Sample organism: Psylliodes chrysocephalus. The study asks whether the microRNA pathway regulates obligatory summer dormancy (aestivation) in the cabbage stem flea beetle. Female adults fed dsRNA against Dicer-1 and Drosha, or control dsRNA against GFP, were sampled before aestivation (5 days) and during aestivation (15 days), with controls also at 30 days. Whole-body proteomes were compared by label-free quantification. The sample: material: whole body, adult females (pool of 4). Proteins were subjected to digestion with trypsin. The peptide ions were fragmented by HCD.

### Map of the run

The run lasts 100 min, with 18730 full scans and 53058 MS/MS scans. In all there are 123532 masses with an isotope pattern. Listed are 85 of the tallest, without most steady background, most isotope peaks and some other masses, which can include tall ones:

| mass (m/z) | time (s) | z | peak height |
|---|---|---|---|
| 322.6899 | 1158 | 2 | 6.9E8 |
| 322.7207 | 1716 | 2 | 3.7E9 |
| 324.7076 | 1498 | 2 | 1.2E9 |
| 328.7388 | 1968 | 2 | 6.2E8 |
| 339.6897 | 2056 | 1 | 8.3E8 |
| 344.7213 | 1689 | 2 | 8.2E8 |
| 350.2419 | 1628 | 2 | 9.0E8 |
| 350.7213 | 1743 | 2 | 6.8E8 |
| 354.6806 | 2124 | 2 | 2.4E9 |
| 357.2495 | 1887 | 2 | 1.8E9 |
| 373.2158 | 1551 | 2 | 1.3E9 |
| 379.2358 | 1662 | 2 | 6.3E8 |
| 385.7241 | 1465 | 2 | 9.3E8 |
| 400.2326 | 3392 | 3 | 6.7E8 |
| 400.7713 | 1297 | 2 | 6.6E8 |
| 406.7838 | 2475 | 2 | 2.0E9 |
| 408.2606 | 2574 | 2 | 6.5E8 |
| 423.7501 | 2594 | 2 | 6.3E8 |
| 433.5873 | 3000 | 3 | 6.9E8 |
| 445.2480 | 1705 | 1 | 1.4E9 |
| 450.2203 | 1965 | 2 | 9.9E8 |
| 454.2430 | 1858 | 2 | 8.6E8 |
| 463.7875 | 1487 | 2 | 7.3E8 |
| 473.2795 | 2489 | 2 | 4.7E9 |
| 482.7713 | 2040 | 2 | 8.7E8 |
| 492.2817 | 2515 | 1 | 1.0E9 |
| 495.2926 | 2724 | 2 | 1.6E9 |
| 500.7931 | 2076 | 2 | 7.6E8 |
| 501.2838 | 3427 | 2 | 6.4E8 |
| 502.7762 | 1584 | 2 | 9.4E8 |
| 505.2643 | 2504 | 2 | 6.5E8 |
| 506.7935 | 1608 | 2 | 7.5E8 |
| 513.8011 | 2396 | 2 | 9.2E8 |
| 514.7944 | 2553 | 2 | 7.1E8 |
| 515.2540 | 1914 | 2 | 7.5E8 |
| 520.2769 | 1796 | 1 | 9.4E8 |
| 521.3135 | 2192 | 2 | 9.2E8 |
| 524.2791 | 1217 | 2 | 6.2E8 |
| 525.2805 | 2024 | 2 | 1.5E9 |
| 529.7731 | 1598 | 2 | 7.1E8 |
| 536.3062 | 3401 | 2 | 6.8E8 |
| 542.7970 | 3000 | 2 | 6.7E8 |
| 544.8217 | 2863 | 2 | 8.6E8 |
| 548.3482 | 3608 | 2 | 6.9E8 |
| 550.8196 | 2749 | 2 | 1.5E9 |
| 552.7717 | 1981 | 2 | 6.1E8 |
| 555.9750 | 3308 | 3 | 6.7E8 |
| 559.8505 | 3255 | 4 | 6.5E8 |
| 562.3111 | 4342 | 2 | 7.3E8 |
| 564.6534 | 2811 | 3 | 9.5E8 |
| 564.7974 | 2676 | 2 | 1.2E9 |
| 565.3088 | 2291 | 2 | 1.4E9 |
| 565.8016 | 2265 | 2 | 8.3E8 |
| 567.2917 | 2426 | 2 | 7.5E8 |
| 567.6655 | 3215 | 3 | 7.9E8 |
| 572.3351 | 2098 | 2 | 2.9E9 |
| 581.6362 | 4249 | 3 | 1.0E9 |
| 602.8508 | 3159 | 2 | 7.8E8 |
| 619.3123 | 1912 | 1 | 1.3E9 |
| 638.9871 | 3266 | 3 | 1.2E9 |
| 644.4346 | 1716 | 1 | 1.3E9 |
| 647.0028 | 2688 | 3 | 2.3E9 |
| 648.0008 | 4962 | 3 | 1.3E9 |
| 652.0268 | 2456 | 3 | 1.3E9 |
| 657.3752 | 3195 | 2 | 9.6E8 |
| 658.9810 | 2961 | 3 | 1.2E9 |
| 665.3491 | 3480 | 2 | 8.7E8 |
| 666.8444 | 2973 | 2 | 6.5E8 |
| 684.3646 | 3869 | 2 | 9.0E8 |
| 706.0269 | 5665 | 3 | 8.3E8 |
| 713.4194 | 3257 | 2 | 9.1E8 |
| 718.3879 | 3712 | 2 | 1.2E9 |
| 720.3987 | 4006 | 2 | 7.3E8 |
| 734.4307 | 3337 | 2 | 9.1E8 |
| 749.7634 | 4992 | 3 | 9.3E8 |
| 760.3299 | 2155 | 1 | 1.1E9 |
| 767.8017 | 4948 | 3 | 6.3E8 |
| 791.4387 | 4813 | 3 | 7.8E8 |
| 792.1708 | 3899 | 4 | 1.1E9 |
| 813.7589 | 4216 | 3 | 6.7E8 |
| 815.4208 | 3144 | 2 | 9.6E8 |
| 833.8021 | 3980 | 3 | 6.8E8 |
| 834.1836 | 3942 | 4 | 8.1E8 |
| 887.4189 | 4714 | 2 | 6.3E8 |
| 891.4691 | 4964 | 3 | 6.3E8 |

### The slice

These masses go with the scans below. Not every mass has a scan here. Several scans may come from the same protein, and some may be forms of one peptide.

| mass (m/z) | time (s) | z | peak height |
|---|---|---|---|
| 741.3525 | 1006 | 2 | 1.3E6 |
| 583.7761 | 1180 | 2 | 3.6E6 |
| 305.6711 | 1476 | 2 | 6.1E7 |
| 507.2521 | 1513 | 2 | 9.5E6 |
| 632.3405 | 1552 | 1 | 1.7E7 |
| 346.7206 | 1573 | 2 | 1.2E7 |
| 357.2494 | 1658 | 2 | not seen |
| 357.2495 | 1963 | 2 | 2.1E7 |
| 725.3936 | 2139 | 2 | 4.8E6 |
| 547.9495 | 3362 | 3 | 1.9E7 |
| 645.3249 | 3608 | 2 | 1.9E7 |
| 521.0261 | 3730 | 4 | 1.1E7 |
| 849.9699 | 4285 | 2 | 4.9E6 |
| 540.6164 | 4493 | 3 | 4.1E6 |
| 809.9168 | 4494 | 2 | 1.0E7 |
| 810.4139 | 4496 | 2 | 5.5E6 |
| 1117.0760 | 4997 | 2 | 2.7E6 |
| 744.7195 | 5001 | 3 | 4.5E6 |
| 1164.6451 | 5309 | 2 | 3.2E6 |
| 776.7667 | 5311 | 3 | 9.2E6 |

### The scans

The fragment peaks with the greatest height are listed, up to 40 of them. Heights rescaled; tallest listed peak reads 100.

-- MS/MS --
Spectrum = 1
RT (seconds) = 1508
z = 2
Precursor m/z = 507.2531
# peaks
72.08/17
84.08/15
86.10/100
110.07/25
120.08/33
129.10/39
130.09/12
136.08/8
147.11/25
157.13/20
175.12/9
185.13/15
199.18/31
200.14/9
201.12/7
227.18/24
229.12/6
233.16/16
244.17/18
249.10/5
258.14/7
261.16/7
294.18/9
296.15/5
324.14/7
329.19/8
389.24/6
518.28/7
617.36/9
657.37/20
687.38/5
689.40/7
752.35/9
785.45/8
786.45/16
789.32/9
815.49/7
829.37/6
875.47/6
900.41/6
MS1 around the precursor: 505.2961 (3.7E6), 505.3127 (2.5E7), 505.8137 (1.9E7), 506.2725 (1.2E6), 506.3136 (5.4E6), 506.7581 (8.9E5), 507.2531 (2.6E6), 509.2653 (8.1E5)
Assigned peaks: 147.11 (y1 +K); 294.18 (y2 +F); 829.37 (y6); 900.41 (y7 +A); 185.13 (b2 +LA); 129.10 (y1-H2O); 130.09 (y1-NH3); 157.13 (a2); 84.08 (immonium K-NH3); 86.10 (immonium L/I); 120.08 (immonium F); 136.08 (immonium Y)
ID: LAEQYDFK
Reliability: 70%
Alternatives: none

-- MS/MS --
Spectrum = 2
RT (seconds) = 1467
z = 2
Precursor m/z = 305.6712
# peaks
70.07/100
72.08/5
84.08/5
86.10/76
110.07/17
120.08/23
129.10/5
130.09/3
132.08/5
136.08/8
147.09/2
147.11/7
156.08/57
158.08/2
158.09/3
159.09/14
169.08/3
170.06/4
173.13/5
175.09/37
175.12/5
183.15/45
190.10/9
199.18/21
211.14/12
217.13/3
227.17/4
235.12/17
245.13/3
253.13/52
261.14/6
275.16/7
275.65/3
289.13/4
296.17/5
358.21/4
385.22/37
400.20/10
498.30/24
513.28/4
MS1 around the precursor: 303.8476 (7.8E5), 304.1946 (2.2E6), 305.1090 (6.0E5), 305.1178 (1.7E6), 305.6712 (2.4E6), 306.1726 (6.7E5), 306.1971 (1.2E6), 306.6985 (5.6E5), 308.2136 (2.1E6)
Assigned peaks: none made
ID: not identified

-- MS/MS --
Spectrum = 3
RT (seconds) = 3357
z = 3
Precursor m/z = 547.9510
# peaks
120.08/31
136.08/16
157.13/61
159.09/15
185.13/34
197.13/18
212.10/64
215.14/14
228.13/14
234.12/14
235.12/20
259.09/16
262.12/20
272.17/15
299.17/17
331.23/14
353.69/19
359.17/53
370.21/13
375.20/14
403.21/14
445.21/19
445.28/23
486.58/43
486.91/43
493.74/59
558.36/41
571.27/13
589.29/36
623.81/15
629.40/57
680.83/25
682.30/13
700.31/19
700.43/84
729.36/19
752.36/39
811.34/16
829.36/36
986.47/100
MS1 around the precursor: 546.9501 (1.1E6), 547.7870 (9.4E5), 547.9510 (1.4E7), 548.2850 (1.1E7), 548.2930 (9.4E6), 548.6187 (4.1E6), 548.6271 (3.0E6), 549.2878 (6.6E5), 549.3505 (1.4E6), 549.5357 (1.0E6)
Assigned peaks: 272.17 (y2 +PR); 403.21 (y3 +M); 589.29 (y4 +W); 752.36 (y5 +Y); 445.21 (y6++ +H); 986.47 (y7 +P); 493.74 (y7++); 623.81 (y9++ +FL); 680.83 (y10++ +N); 729.36 (y11++ +P); 486.58 (y11+++); 185.13 (b2 +LA); 157.13 (a2); 212.10 (internal PN); 234.12 (internal NF-CO); 235.12 (internal PH); 262.12 (internal NF); 359.17 (internal PNF); 375.20 (internal NFL); 120.08 (immonium F); 136.08 (immonium Y); 159.09 (immonium W); 486.91 (y11+++ M+1)
ID: LAPNFLPHYWMPR
Reliability: 99%
Alternatives: none

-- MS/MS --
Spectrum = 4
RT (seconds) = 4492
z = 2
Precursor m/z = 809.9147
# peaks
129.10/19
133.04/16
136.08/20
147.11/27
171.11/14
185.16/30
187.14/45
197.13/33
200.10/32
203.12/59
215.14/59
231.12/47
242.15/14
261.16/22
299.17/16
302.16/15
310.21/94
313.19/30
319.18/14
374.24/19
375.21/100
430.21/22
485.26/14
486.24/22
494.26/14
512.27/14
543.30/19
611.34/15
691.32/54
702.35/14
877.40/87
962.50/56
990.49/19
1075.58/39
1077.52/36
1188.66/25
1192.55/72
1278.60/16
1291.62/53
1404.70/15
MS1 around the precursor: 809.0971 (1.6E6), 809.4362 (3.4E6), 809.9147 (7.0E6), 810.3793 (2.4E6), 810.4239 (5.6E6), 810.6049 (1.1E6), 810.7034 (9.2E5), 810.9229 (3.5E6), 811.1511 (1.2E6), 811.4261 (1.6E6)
Assigned peaks: 147.11 (y1 +K); 375.21 (y3 +PM); 691.32 (y6 +GMQ); 877.40 (y7 +W); 990.49 (y8 +I); 1077.52 (y9 +S); 1192.55 (y10 +D); 1291.62 (y11 +V); 1404.70 (y12 +I); 215.14 (b2 +LT); 129.10 (y1-H2O); 485.26 (y4-H2O); 486.24 (y4-NH3); 197.13 (b2-H2O); 310.21 (b3-H2O); 611.34 (b6-H2O); 187.14 (a2)
ID: LTIVDSIWGMQPMK
Reliability: 90%
Alternatives: none
Likely interfering peptide: MVAQLISC[Carbamidomethyl]LDILNK, 2+, precursor 809.44. Ions: 231.12 (b2); 261.16 (y2); 302.16 (b3); 374.24 (y3); 430.21 (b4); 543.30 (b5); 962.50 (y8); 1075.58 (y9); 1188.66 (y10)

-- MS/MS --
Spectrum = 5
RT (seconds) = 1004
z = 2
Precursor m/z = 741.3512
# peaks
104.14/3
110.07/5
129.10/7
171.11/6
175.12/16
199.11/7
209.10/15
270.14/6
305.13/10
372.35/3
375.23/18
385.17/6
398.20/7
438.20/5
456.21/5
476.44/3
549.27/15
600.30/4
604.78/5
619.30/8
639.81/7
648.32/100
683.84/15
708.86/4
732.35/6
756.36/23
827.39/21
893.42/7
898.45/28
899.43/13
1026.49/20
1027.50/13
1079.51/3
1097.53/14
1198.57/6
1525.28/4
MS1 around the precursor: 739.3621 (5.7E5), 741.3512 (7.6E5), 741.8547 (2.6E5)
Assigned peaks: 175.12 (y1 +R); 375.23 (y3 +SL); 619.30 (y5 +ED); 756.36 (y6 +H); 827.39 (y7 +A); 898.45 (y8 +A); 1026.49 (y9 +Q); 1097.53 (y10 +A); 549.27 (y10++); 1198.57 (y11 +T); 648.32 (y12++ +P); 683.84 (y13++ +A); 385.17 (b4); 456.21 (b5 +A); 1079.51 (y10-H2O); 639.81 (y12-NH3++); 438.20 (b5-H2O); 732.35 (precursor-H2O++); 171.11 (internal PT-CO); 199.11 (internal PT); 209.10 (internal AH); 270.14 (internal APT); 398.20 (internal PTAQ); 110.07 (immonium H)
ID: DAPTAQAAHEDSLR
Reliability: 99%
Alternatives: none

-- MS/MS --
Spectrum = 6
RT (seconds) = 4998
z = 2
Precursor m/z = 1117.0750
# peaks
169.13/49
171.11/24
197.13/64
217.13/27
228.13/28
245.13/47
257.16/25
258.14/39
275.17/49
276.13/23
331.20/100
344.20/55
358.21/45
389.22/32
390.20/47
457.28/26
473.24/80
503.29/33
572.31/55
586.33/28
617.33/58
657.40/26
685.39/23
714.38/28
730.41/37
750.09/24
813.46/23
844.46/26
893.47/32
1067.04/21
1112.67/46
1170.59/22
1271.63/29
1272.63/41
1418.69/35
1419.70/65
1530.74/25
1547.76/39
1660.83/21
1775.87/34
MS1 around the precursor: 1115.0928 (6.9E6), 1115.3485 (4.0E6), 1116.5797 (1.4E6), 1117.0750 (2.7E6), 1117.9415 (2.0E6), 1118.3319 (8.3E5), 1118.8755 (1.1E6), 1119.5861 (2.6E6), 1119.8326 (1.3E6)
Assigned peaks: 275.17 (y2 +QK); 390.20 (y3 +D); 503.29 (y4 +L); 617.33 (y5 +N); 730.41 (y6 +L); 893.47 (y7 +Y); 1170.59 (y9 +NY); 1271.63 (y10 +T); 1418.69 (y11 +F); 1547.76 (y12 +Q[Deamidated]); 1660.83 (y13 +L); 1775.87 (y14 +D); 1067.04 (y17++ +PFL); 197.13 (b2 +VP); 344.20 (b3 +F); 457.28 (b4 +L); 572.31 (b5 +D); 685.39 (b6 +L); 257.16 (y2-H2O); 258.14 (y2-NH3); 169.13 (a2); 657.40 (a6); 217.13 (internal PF-CO); 228.13 (internal LN); 245.13 (internal PF); 358.21 (internal PFL); 473.24 (internal PFLD); 586.33 (internal PFLDL); 1272.63 (y10 M+1); 1419.70 (y11 M+1)
ID: VPFLDLQ[Deamidated]FTNYYLNLDQK at M+1
Reliability: 40%
Alternatives: VPFLDLQFTNYYLNLDQK at M+2 (30%); VPFLDLQFTN[Deamidated]YYLNLDQK at M+1 (15%)
Either deamidation, or the instrument picked a heavier isotope.

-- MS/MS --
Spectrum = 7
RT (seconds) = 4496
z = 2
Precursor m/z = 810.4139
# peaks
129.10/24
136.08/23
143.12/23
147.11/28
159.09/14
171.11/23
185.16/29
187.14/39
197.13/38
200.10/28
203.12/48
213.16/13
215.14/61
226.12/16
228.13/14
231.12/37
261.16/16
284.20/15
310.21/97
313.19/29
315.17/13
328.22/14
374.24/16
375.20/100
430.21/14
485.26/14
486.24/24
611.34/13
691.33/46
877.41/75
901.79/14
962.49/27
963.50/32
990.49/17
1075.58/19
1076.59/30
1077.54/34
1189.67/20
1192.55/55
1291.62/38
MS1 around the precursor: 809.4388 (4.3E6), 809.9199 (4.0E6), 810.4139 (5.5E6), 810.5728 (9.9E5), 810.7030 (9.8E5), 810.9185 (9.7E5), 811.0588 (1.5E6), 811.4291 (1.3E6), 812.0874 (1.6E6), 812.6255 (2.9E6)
Assigned peaks: 147.11 (y1 +K); 375.20 (y3 +PM); 691.33 (y6 +GMQ); 877.41 (y7 +W); 990.49 (y8 +I); 1192.55 (y10 +DS); 1291.62 (y11 +V); 215.14 (b2 +LT); 328.22 (b3 +I); 129.10 (y1-H2O); 485.26 (y4-H2O); 486.24 (y4-NH3); 197.13 (b2-H2O); 310.21 (b3-H2O); 611.34 (b6-H2O); 187.14 (a2); 185.16 (internal IV-CO); 213.16 (internal IV); 226.12 (internal QP); 159.09 (immonium W)
ID: LTIVDSIWGMQPMK at M+1
Reliability: 90%
Alternatives: none

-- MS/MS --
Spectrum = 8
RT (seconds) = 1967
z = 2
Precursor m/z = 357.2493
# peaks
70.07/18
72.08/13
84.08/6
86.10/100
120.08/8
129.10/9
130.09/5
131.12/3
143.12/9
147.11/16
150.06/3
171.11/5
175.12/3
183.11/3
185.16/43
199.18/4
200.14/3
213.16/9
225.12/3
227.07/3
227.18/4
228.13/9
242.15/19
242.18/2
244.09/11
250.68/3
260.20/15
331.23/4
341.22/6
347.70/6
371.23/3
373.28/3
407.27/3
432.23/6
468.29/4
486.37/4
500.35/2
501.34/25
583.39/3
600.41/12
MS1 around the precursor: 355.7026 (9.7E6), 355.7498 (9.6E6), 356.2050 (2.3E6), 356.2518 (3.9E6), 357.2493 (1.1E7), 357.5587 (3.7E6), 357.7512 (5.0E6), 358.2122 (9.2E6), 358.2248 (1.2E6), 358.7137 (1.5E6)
Assigned peaks: 147.11 (y1 +K); 260.20 (y2 +L); 331.23 (y3 +A); 501.34 (y5 +GL); 600.41 (y6 +V); 213.16 (b2 +LV); 129.10 (y1-H2O); 130.09 (y1-NH3); 583.39 (y6-NH3); 185.16 (a2); 242.18 (a3); 143.12 (internal GL-CO); 171.11 (internal GL); 242.15 (internal GLA); 341.22 (internal VGLA); 72.08 (immonium V); 84.08 (immonium K-NH3); 86.10 (immonium L/I)
ID: LVGLALK
Reliability: 85%
Alternatives: none

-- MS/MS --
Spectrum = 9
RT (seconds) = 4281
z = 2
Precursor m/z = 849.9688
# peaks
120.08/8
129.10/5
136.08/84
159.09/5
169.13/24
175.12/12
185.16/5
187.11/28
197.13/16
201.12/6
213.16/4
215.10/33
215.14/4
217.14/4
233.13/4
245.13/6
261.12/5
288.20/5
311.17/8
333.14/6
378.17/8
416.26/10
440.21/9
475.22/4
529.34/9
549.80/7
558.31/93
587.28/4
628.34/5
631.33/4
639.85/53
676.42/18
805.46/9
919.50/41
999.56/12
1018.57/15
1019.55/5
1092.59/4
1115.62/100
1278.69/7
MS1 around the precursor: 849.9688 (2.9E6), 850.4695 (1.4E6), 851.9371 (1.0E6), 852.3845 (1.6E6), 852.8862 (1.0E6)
Assigned peaks: none made
ID: unknown

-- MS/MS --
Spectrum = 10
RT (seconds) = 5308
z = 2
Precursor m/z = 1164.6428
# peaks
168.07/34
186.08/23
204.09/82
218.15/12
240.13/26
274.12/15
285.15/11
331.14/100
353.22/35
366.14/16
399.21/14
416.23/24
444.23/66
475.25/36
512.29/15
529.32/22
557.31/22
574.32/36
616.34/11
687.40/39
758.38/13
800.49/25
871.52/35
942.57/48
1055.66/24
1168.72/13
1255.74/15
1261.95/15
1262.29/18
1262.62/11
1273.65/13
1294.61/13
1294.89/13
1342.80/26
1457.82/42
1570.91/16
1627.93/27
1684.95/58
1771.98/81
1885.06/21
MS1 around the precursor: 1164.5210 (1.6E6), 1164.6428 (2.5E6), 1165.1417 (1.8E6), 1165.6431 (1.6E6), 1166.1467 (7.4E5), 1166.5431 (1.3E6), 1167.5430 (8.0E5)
Assigned peaks: 218.15 (y2 +AK); 475.25 (y4 +QE); 574.32 (y5 +V); 687.40 (y6 +L); 800.49 (y7 +L); 871.52 (y8 +A); 942.57 (y9 +A); 1055.66 (y10 +I); 1168.72 (y11 +L); 1342.80 (y13 +SS); 1457.82 (y14 +D); 1570.91 (y15 +L); 1627.93 (y16 +G); 1684.95 (y17 +G); 1771.98 (y18 +S); 1885.06 (y19 +L); 331.14 (b3 +IGC[Carbamidomethyl]); 444.23 (b4 +L); 557.31 (b5 +L); 758.38 (b8 +SGG); 1273.65 (b13); 416.23 (a4); 529.32 (a5); 274.12 (internal C[Carbamidomethyl]L)
ID: IGC[Carbamidomethyl]LLSGGLDSSLIAALLVQEAK
Reliability: 99%
Alternatives: none

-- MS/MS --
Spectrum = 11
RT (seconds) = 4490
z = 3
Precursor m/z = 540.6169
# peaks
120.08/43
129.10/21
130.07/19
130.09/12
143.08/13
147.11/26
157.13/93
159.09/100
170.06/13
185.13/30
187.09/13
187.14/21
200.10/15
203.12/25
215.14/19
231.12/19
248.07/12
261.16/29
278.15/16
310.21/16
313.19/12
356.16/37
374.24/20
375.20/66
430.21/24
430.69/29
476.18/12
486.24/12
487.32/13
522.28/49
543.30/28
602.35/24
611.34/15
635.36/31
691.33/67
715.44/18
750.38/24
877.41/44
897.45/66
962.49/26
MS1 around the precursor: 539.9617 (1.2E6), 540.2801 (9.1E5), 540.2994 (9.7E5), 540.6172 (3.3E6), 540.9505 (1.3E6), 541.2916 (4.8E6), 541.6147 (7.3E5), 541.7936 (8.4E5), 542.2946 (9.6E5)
Assigned peaks: 147.11 (y1 +K); 278.15 (y2 +M); 375.20 (y3 +P); 691.33 (y6 +GMQ); 877.41 (y7 +W); 215.14 (b2 +LT); 129.10 (y1-H2O); 130.09 (y1-NH3); 486.24 (y4-NH3); 430.69 (y7-NH3++); 310.21 (b3-H2O); 611.34 (b6-H2O); 187.14 (a2); 159.09 (immonium W)
ID: LTIVDSIWGMQPMK at M+1
Reliability: 90%
Alternatives: none

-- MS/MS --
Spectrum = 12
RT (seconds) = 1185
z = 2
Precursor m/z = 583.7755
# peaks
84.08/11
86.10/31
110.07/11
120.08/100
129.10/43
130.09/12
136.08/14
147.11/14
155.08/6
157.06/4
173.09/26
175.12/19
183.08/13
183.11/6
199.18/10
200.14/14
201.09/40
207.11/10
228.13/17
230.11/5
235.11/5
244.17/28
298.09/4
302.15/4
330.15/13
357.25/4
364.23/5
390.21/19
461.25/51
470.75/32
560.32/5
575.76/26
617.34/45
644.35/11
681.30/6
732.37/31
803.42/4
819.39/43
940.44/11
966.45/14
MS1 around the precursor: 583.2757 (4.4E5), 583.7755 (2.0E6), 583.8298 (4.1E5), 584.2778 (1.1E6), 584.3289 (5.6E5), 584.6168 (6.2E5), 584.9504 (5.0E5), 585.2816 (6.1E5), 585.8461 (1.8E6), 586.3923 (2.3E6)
Assigned peaks: 175.12 (y1 +R); 390.21 (y3 +SQ); 461.25 (y4 +A); 560.32 (y5 +V); 617.34 (y6 +G); 732.37 (y7 +D); 819.39 (y8 +S); 966.45 (y9 +F); 201.09 (b2 +EA); 183.08 (b2-H2O); 330.15 (b3-H2O); 173.09 (a2); 207.11 (internal FS-CO); 228.13 (internal GVA); 235.11 (internal FS); 120.08 (immonium F)
ID: EAFSDGVASQR
Reliability: 99%
Alternatives: none

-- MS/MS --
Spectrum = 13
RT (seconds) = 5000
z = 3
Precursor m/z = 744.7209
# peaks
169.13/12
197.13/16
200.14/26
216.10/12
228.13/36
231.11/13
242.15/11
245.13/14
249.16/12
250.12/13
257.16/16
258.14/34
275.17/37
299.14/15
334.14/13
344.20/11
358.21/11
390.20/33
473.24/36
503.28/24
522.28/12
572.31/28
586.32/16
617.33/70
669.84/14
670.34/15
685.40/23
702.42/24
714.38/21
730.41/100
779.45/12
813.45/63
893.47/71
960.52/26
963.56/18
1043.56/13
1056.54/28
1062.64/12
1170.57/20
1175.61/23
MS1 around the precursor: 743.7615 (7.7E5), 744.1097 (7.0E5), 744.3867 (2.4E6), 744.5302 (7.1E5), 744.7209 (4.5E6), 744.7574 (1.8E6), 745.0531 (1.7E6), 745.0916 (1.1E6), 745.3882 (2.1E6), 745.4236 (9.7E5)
Assigned peaks: 275.17 (y2 +QK); 390.20 (y3 +D); 503.28 (y4 +L); 617.33 (y5 +N); 730.41 (y6 +L); 893.47 (y7 +Y); 1056.54 (y8 +Y); 1170.57 (y9 +N); 197.13 (b2 +VP); 344.20 (b3 +F); 572.31 (b5 +LD); 685.40 (b6 +L); 813.45 (b7 +Q); 960.52 (b8 +F); 1175.61 (b10 +TN); 257.16 (y2-H2O); 258.14 (y2-NH3); 1043.56 (b9-H2O); 169.13 (a2); 200.14 (internal LN-CO); 216.10 (internal TN); 228.13 (internal LN); 242.15 (internal LQ); 245.13 (internal PF); 358.21 (internal PFL); 473.24 (internal PFLD); 586.32 (internal PFLDL); 714.38 (internal PFLDLQ)
ID: VPFLDLQFTNYYLNLDQK at M+1
Reliability: 99%
Alternatives: none

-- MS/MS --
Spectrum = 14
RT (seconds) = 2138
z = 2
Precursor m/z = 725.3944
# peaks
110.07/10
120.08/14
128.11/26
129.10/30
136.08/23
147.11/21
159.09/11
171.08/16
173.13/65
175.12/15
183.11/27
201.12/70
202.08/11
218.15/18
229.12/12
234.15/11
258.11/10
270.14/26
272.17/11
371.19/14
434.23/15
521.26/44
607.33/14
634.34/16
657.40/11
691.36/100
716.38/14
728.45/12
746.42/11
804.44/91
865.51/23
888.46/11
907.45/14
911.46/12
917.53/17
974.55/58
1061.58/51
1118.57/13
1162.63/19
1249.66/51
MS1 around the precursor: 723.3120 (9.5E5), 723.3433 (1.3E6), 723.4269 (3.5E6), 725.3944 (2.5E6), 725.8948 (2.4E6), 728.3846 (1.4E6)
Assigned peaks: 147.11 (y1 +K); 218.15 (y2 +A); 434.23 (y4 +SE); 521.26 (y5 +S); 634.34 (y6 +I); 691.36 (y7 +G); 804.44 (y8 +L); 917.53 (y9 +I); 974.55 (y10 +G); 1061.58 (y11 +S); 1162.63 (y12 +T); 1249.66 (y13 +S); 201.12 (b2 +VT); 129.10 (y1-H2O); 183.11 (b2-H2O); 270.14 (b3-H2O); 371.19 (b4-H2O); 173.13 (a2)
ID: VTSTSGILGISSEAK
Reliability: 99%
Alternatives: none

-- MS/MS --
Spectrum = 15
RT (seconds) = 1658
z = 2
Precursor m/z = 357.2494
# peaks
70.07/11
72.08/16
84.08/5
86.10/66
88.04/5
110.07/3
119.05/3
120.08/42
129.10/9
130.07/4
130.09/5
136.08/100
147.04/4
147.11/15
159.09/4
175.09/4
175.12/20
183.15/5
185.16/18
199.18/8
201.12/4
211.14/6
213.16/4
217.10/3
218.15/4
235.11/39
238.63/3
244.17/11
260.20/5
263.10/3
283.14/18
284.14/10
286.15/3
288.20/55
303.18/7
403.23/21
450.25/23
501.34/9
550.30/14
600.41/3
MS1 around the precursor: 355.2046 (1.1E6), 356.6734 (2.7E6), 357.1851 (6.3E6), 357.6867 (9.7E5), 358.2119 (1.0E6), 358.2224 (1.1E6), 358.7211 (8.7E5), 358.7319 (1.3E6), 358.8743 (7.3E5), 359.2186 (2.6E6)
Assigned peaks: 147.11 (y1 +K); 218.15 (y2 +A); 501.34 (y5 +GIL); 600.41 (y6 +V); 213.16 (b2 +IV); 129.10 (y1-H2O); 130.09 (y1-NH3); 201.12 (y2-NH3); 185.16 (a2); 72.08 (immonium V); 84.08 (immonium K-NH3); 86.10 (immonium L/I)
ID: IVGILAK
Reliability: 45%
Alternatives: LVGLALK (15%)
The evidence is split between these peptides.

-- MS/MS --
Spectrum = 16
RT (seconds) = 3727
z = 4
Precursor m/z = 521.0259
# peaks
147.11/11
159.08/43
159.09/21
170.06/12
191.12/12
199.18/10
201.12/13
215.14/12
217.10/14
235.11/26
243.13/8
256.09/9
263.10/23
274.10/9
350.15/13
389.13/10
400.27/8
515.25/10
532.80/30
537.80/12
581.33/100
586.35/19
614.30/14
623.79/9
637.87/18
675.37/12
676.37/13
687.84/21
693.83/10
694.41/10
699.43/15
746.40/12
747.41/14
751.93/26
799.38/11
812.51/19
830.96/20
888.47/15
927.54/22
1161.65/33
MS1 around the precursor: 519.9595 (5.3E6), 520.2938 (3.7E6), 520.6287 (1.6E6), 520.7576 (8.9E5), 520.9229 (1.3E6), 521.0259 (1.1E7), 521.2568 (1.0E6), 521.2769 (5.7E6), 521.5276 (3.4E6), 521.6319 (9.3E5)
Assigned peaks: 147.11 (y1 +K); 400.27 (y3 +RP); 586.35 (y4 +W); 699.43 (y5 +L); 812.51 (y6 +I); 927.54 (y7 +D); 532.80 (y8++ +H); 1161.65 (y9 +P); 581.33 (y9++); 637.87 (y10++ +L); 694.41 (y11++ +L); 751.93 (y12++ +D); 830.96 (y14++ +GT); 888.47 (y15++ +D); 159.08 (b2 +SA); 235.11 (internal FD-CO); 256.09 (internal DGT-H2O); 263.10 (internal FD); 274.10 (internal DGT); 350.15 (internal PHD); 389.13 (internal DGTD); 159.09 (immonium W)
ID: SAFDGTDLLPHDILWRPK
Reliability: 99%
Alternatives: none

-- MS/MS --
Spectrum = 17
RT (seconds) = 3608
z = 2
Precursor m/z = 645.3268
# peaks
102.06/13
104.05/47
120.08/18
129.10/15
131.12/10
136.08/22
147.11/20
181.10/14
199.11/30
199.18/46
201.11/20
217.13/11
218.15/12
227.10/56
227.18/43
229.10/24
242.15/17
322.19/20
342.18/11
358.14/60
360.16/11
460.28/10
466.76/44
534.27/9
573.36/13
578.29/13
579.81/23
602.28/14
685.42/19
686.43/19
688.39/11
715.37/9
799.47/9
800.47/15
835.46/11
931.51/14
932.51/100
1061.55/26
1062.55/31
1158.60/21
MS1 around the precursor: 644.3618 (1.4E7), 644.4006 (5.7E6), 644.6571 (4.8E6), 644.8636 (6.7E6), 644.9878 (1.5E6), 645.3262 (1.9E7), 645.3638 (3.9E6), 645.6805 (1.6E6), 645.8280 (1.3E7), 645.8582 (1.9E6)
Assigned peaks: 147.11 (y1 +K); 218.15 (y2 +A); 460.28 (y4 +EL); 573.36 (y5 +L); 688.39 (y6 +D); 835.46 (y7 +F); 932.51 (y8 +P); 466.76 (y8++); 1061.55 (y9 +E); 1158.60 (y10 +P); 579.81 (y10++); 229.10 (b2 +MP); 358.14 (b3 +E); 129.10 (y1-H2O); 201.11 (a2); 199.11 (internal PE-CO); 227.10 (internal PE); 360.16 (internal PFD); 602.28 (internal PFDLE); 102.06 (immonium E); 104.05 (immonium M); 120.08 (immonium F); 1062.55 (y9 M+1)
ID: MPEPFDLELAK
Reliability: 99%
Alternatives: none

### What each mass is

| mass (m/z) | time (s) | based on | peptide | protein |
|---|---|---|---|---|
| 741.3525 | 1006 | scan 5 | DAPTAQAAHEDSLR | Asparagine synthetase [glutamine-hydrolyzing] (A0A9P0CJG6) |
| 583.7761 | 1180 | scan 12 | EAFSDGVASQR | Asparagine synthetase [glutamine-hydrolyzing] (A0A9P0CJG6) |
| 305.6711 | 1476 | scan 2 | unknown | - |
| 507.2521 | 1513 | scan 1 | LAEQYDFK (uncertain) | Asparagine synthetase [glutamine-hydrolyzing] (A0A9P0CJG6), if the peptide is right |
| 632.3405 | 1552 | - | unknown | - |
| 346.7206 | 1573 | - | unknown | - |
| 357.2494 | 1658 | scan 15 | IVGILAK (only a guess) | - |
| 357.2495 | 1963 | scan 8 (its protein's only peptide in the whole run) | LVGLALK | Serrate RNA effector molecule homolog (A0A9P0CKI7) (rests on one peptide) |
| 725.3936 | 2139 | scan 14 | VTSTSGILGISSEAK | Asparagine synthetase [glutamine-hydrolyzing] (A0A9P0CJG6) |
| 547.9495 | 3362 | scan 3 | LAPNFLPHYWMPR | Asparagine synthetase [glutamine-hydrolyzing] (A0A9P0CJG6) |
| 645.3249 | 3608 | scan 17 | MPEPFDLELAK | Asparagine synthetase [glutamine-hydrolyzing] (A0A9P0CJG6) |
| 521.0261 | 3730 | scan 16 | SAFDGTDLLPHDILWRPK | Asparagine synthetase [glutamine-hydrolyzing] (A0A9P0CJG6) |
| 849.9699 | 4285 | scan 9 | unknown | - |
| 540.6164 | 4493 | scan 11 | LTIVDSIWGMQPMK at M+1 | Asparagine synthetase [glutamine-hydrolyzing] (A0A9P0CJG6) |
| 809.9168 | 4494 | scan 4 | LTIVDSIWGMQPMK | Asparagine synthetase [glutamine-hydrolyzing] (A0A9P0CJG6) |
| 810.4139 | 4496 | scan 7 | LTIVDSIWGMQPMK at M+1 | Asparagine synthetase [glutamine-hydrolyzing] (A0A9P0CJG6) |
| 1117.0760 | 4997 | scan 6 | VPFLDLQ[Deamidated]FTNYYLNLDQK at M+1 (uncertain) | Asparagine synthetase [glutamine-hydrolyzing] (A0A9P0CJG6) |
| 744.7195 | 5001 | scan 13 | VPFLDLQFTNYYLNLDQK at M+1 | Asparagine synthetase [glutamine-hydrolyzing] (A0A9P0CJG6) |
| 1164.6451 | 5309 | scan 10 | IGC[Carbamidomethyl]LLSGGLDSSLIAALLVQEAK | Asparagine synthetase [glutamine-hydrolyzing] (A0A9P0CJG6) |
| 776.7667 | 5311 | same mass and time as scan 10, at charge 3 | IGC[Carbamidomethyl]LLSGGLDSSLIAALLVQEAK | Asparagine synthetase [glutamine-hydrolyzing] (A0A9P0CJG6) |

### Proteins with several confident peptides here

- Scans 3, 4, 5, 6, 7, 10, 11, 12, 13, 14, 16 and 17: 9 peptides of Asparagine synthetase [glutamine-hydrolyzing] (PSYICH_LOCUS772, A0A9P0CJG6). These scans cover residues 51-64, 149-163, 251-273, 377-390, 416-433, 448-476, 491-501 and 528-540 of its 564 residues. Scan 1 may belong here too.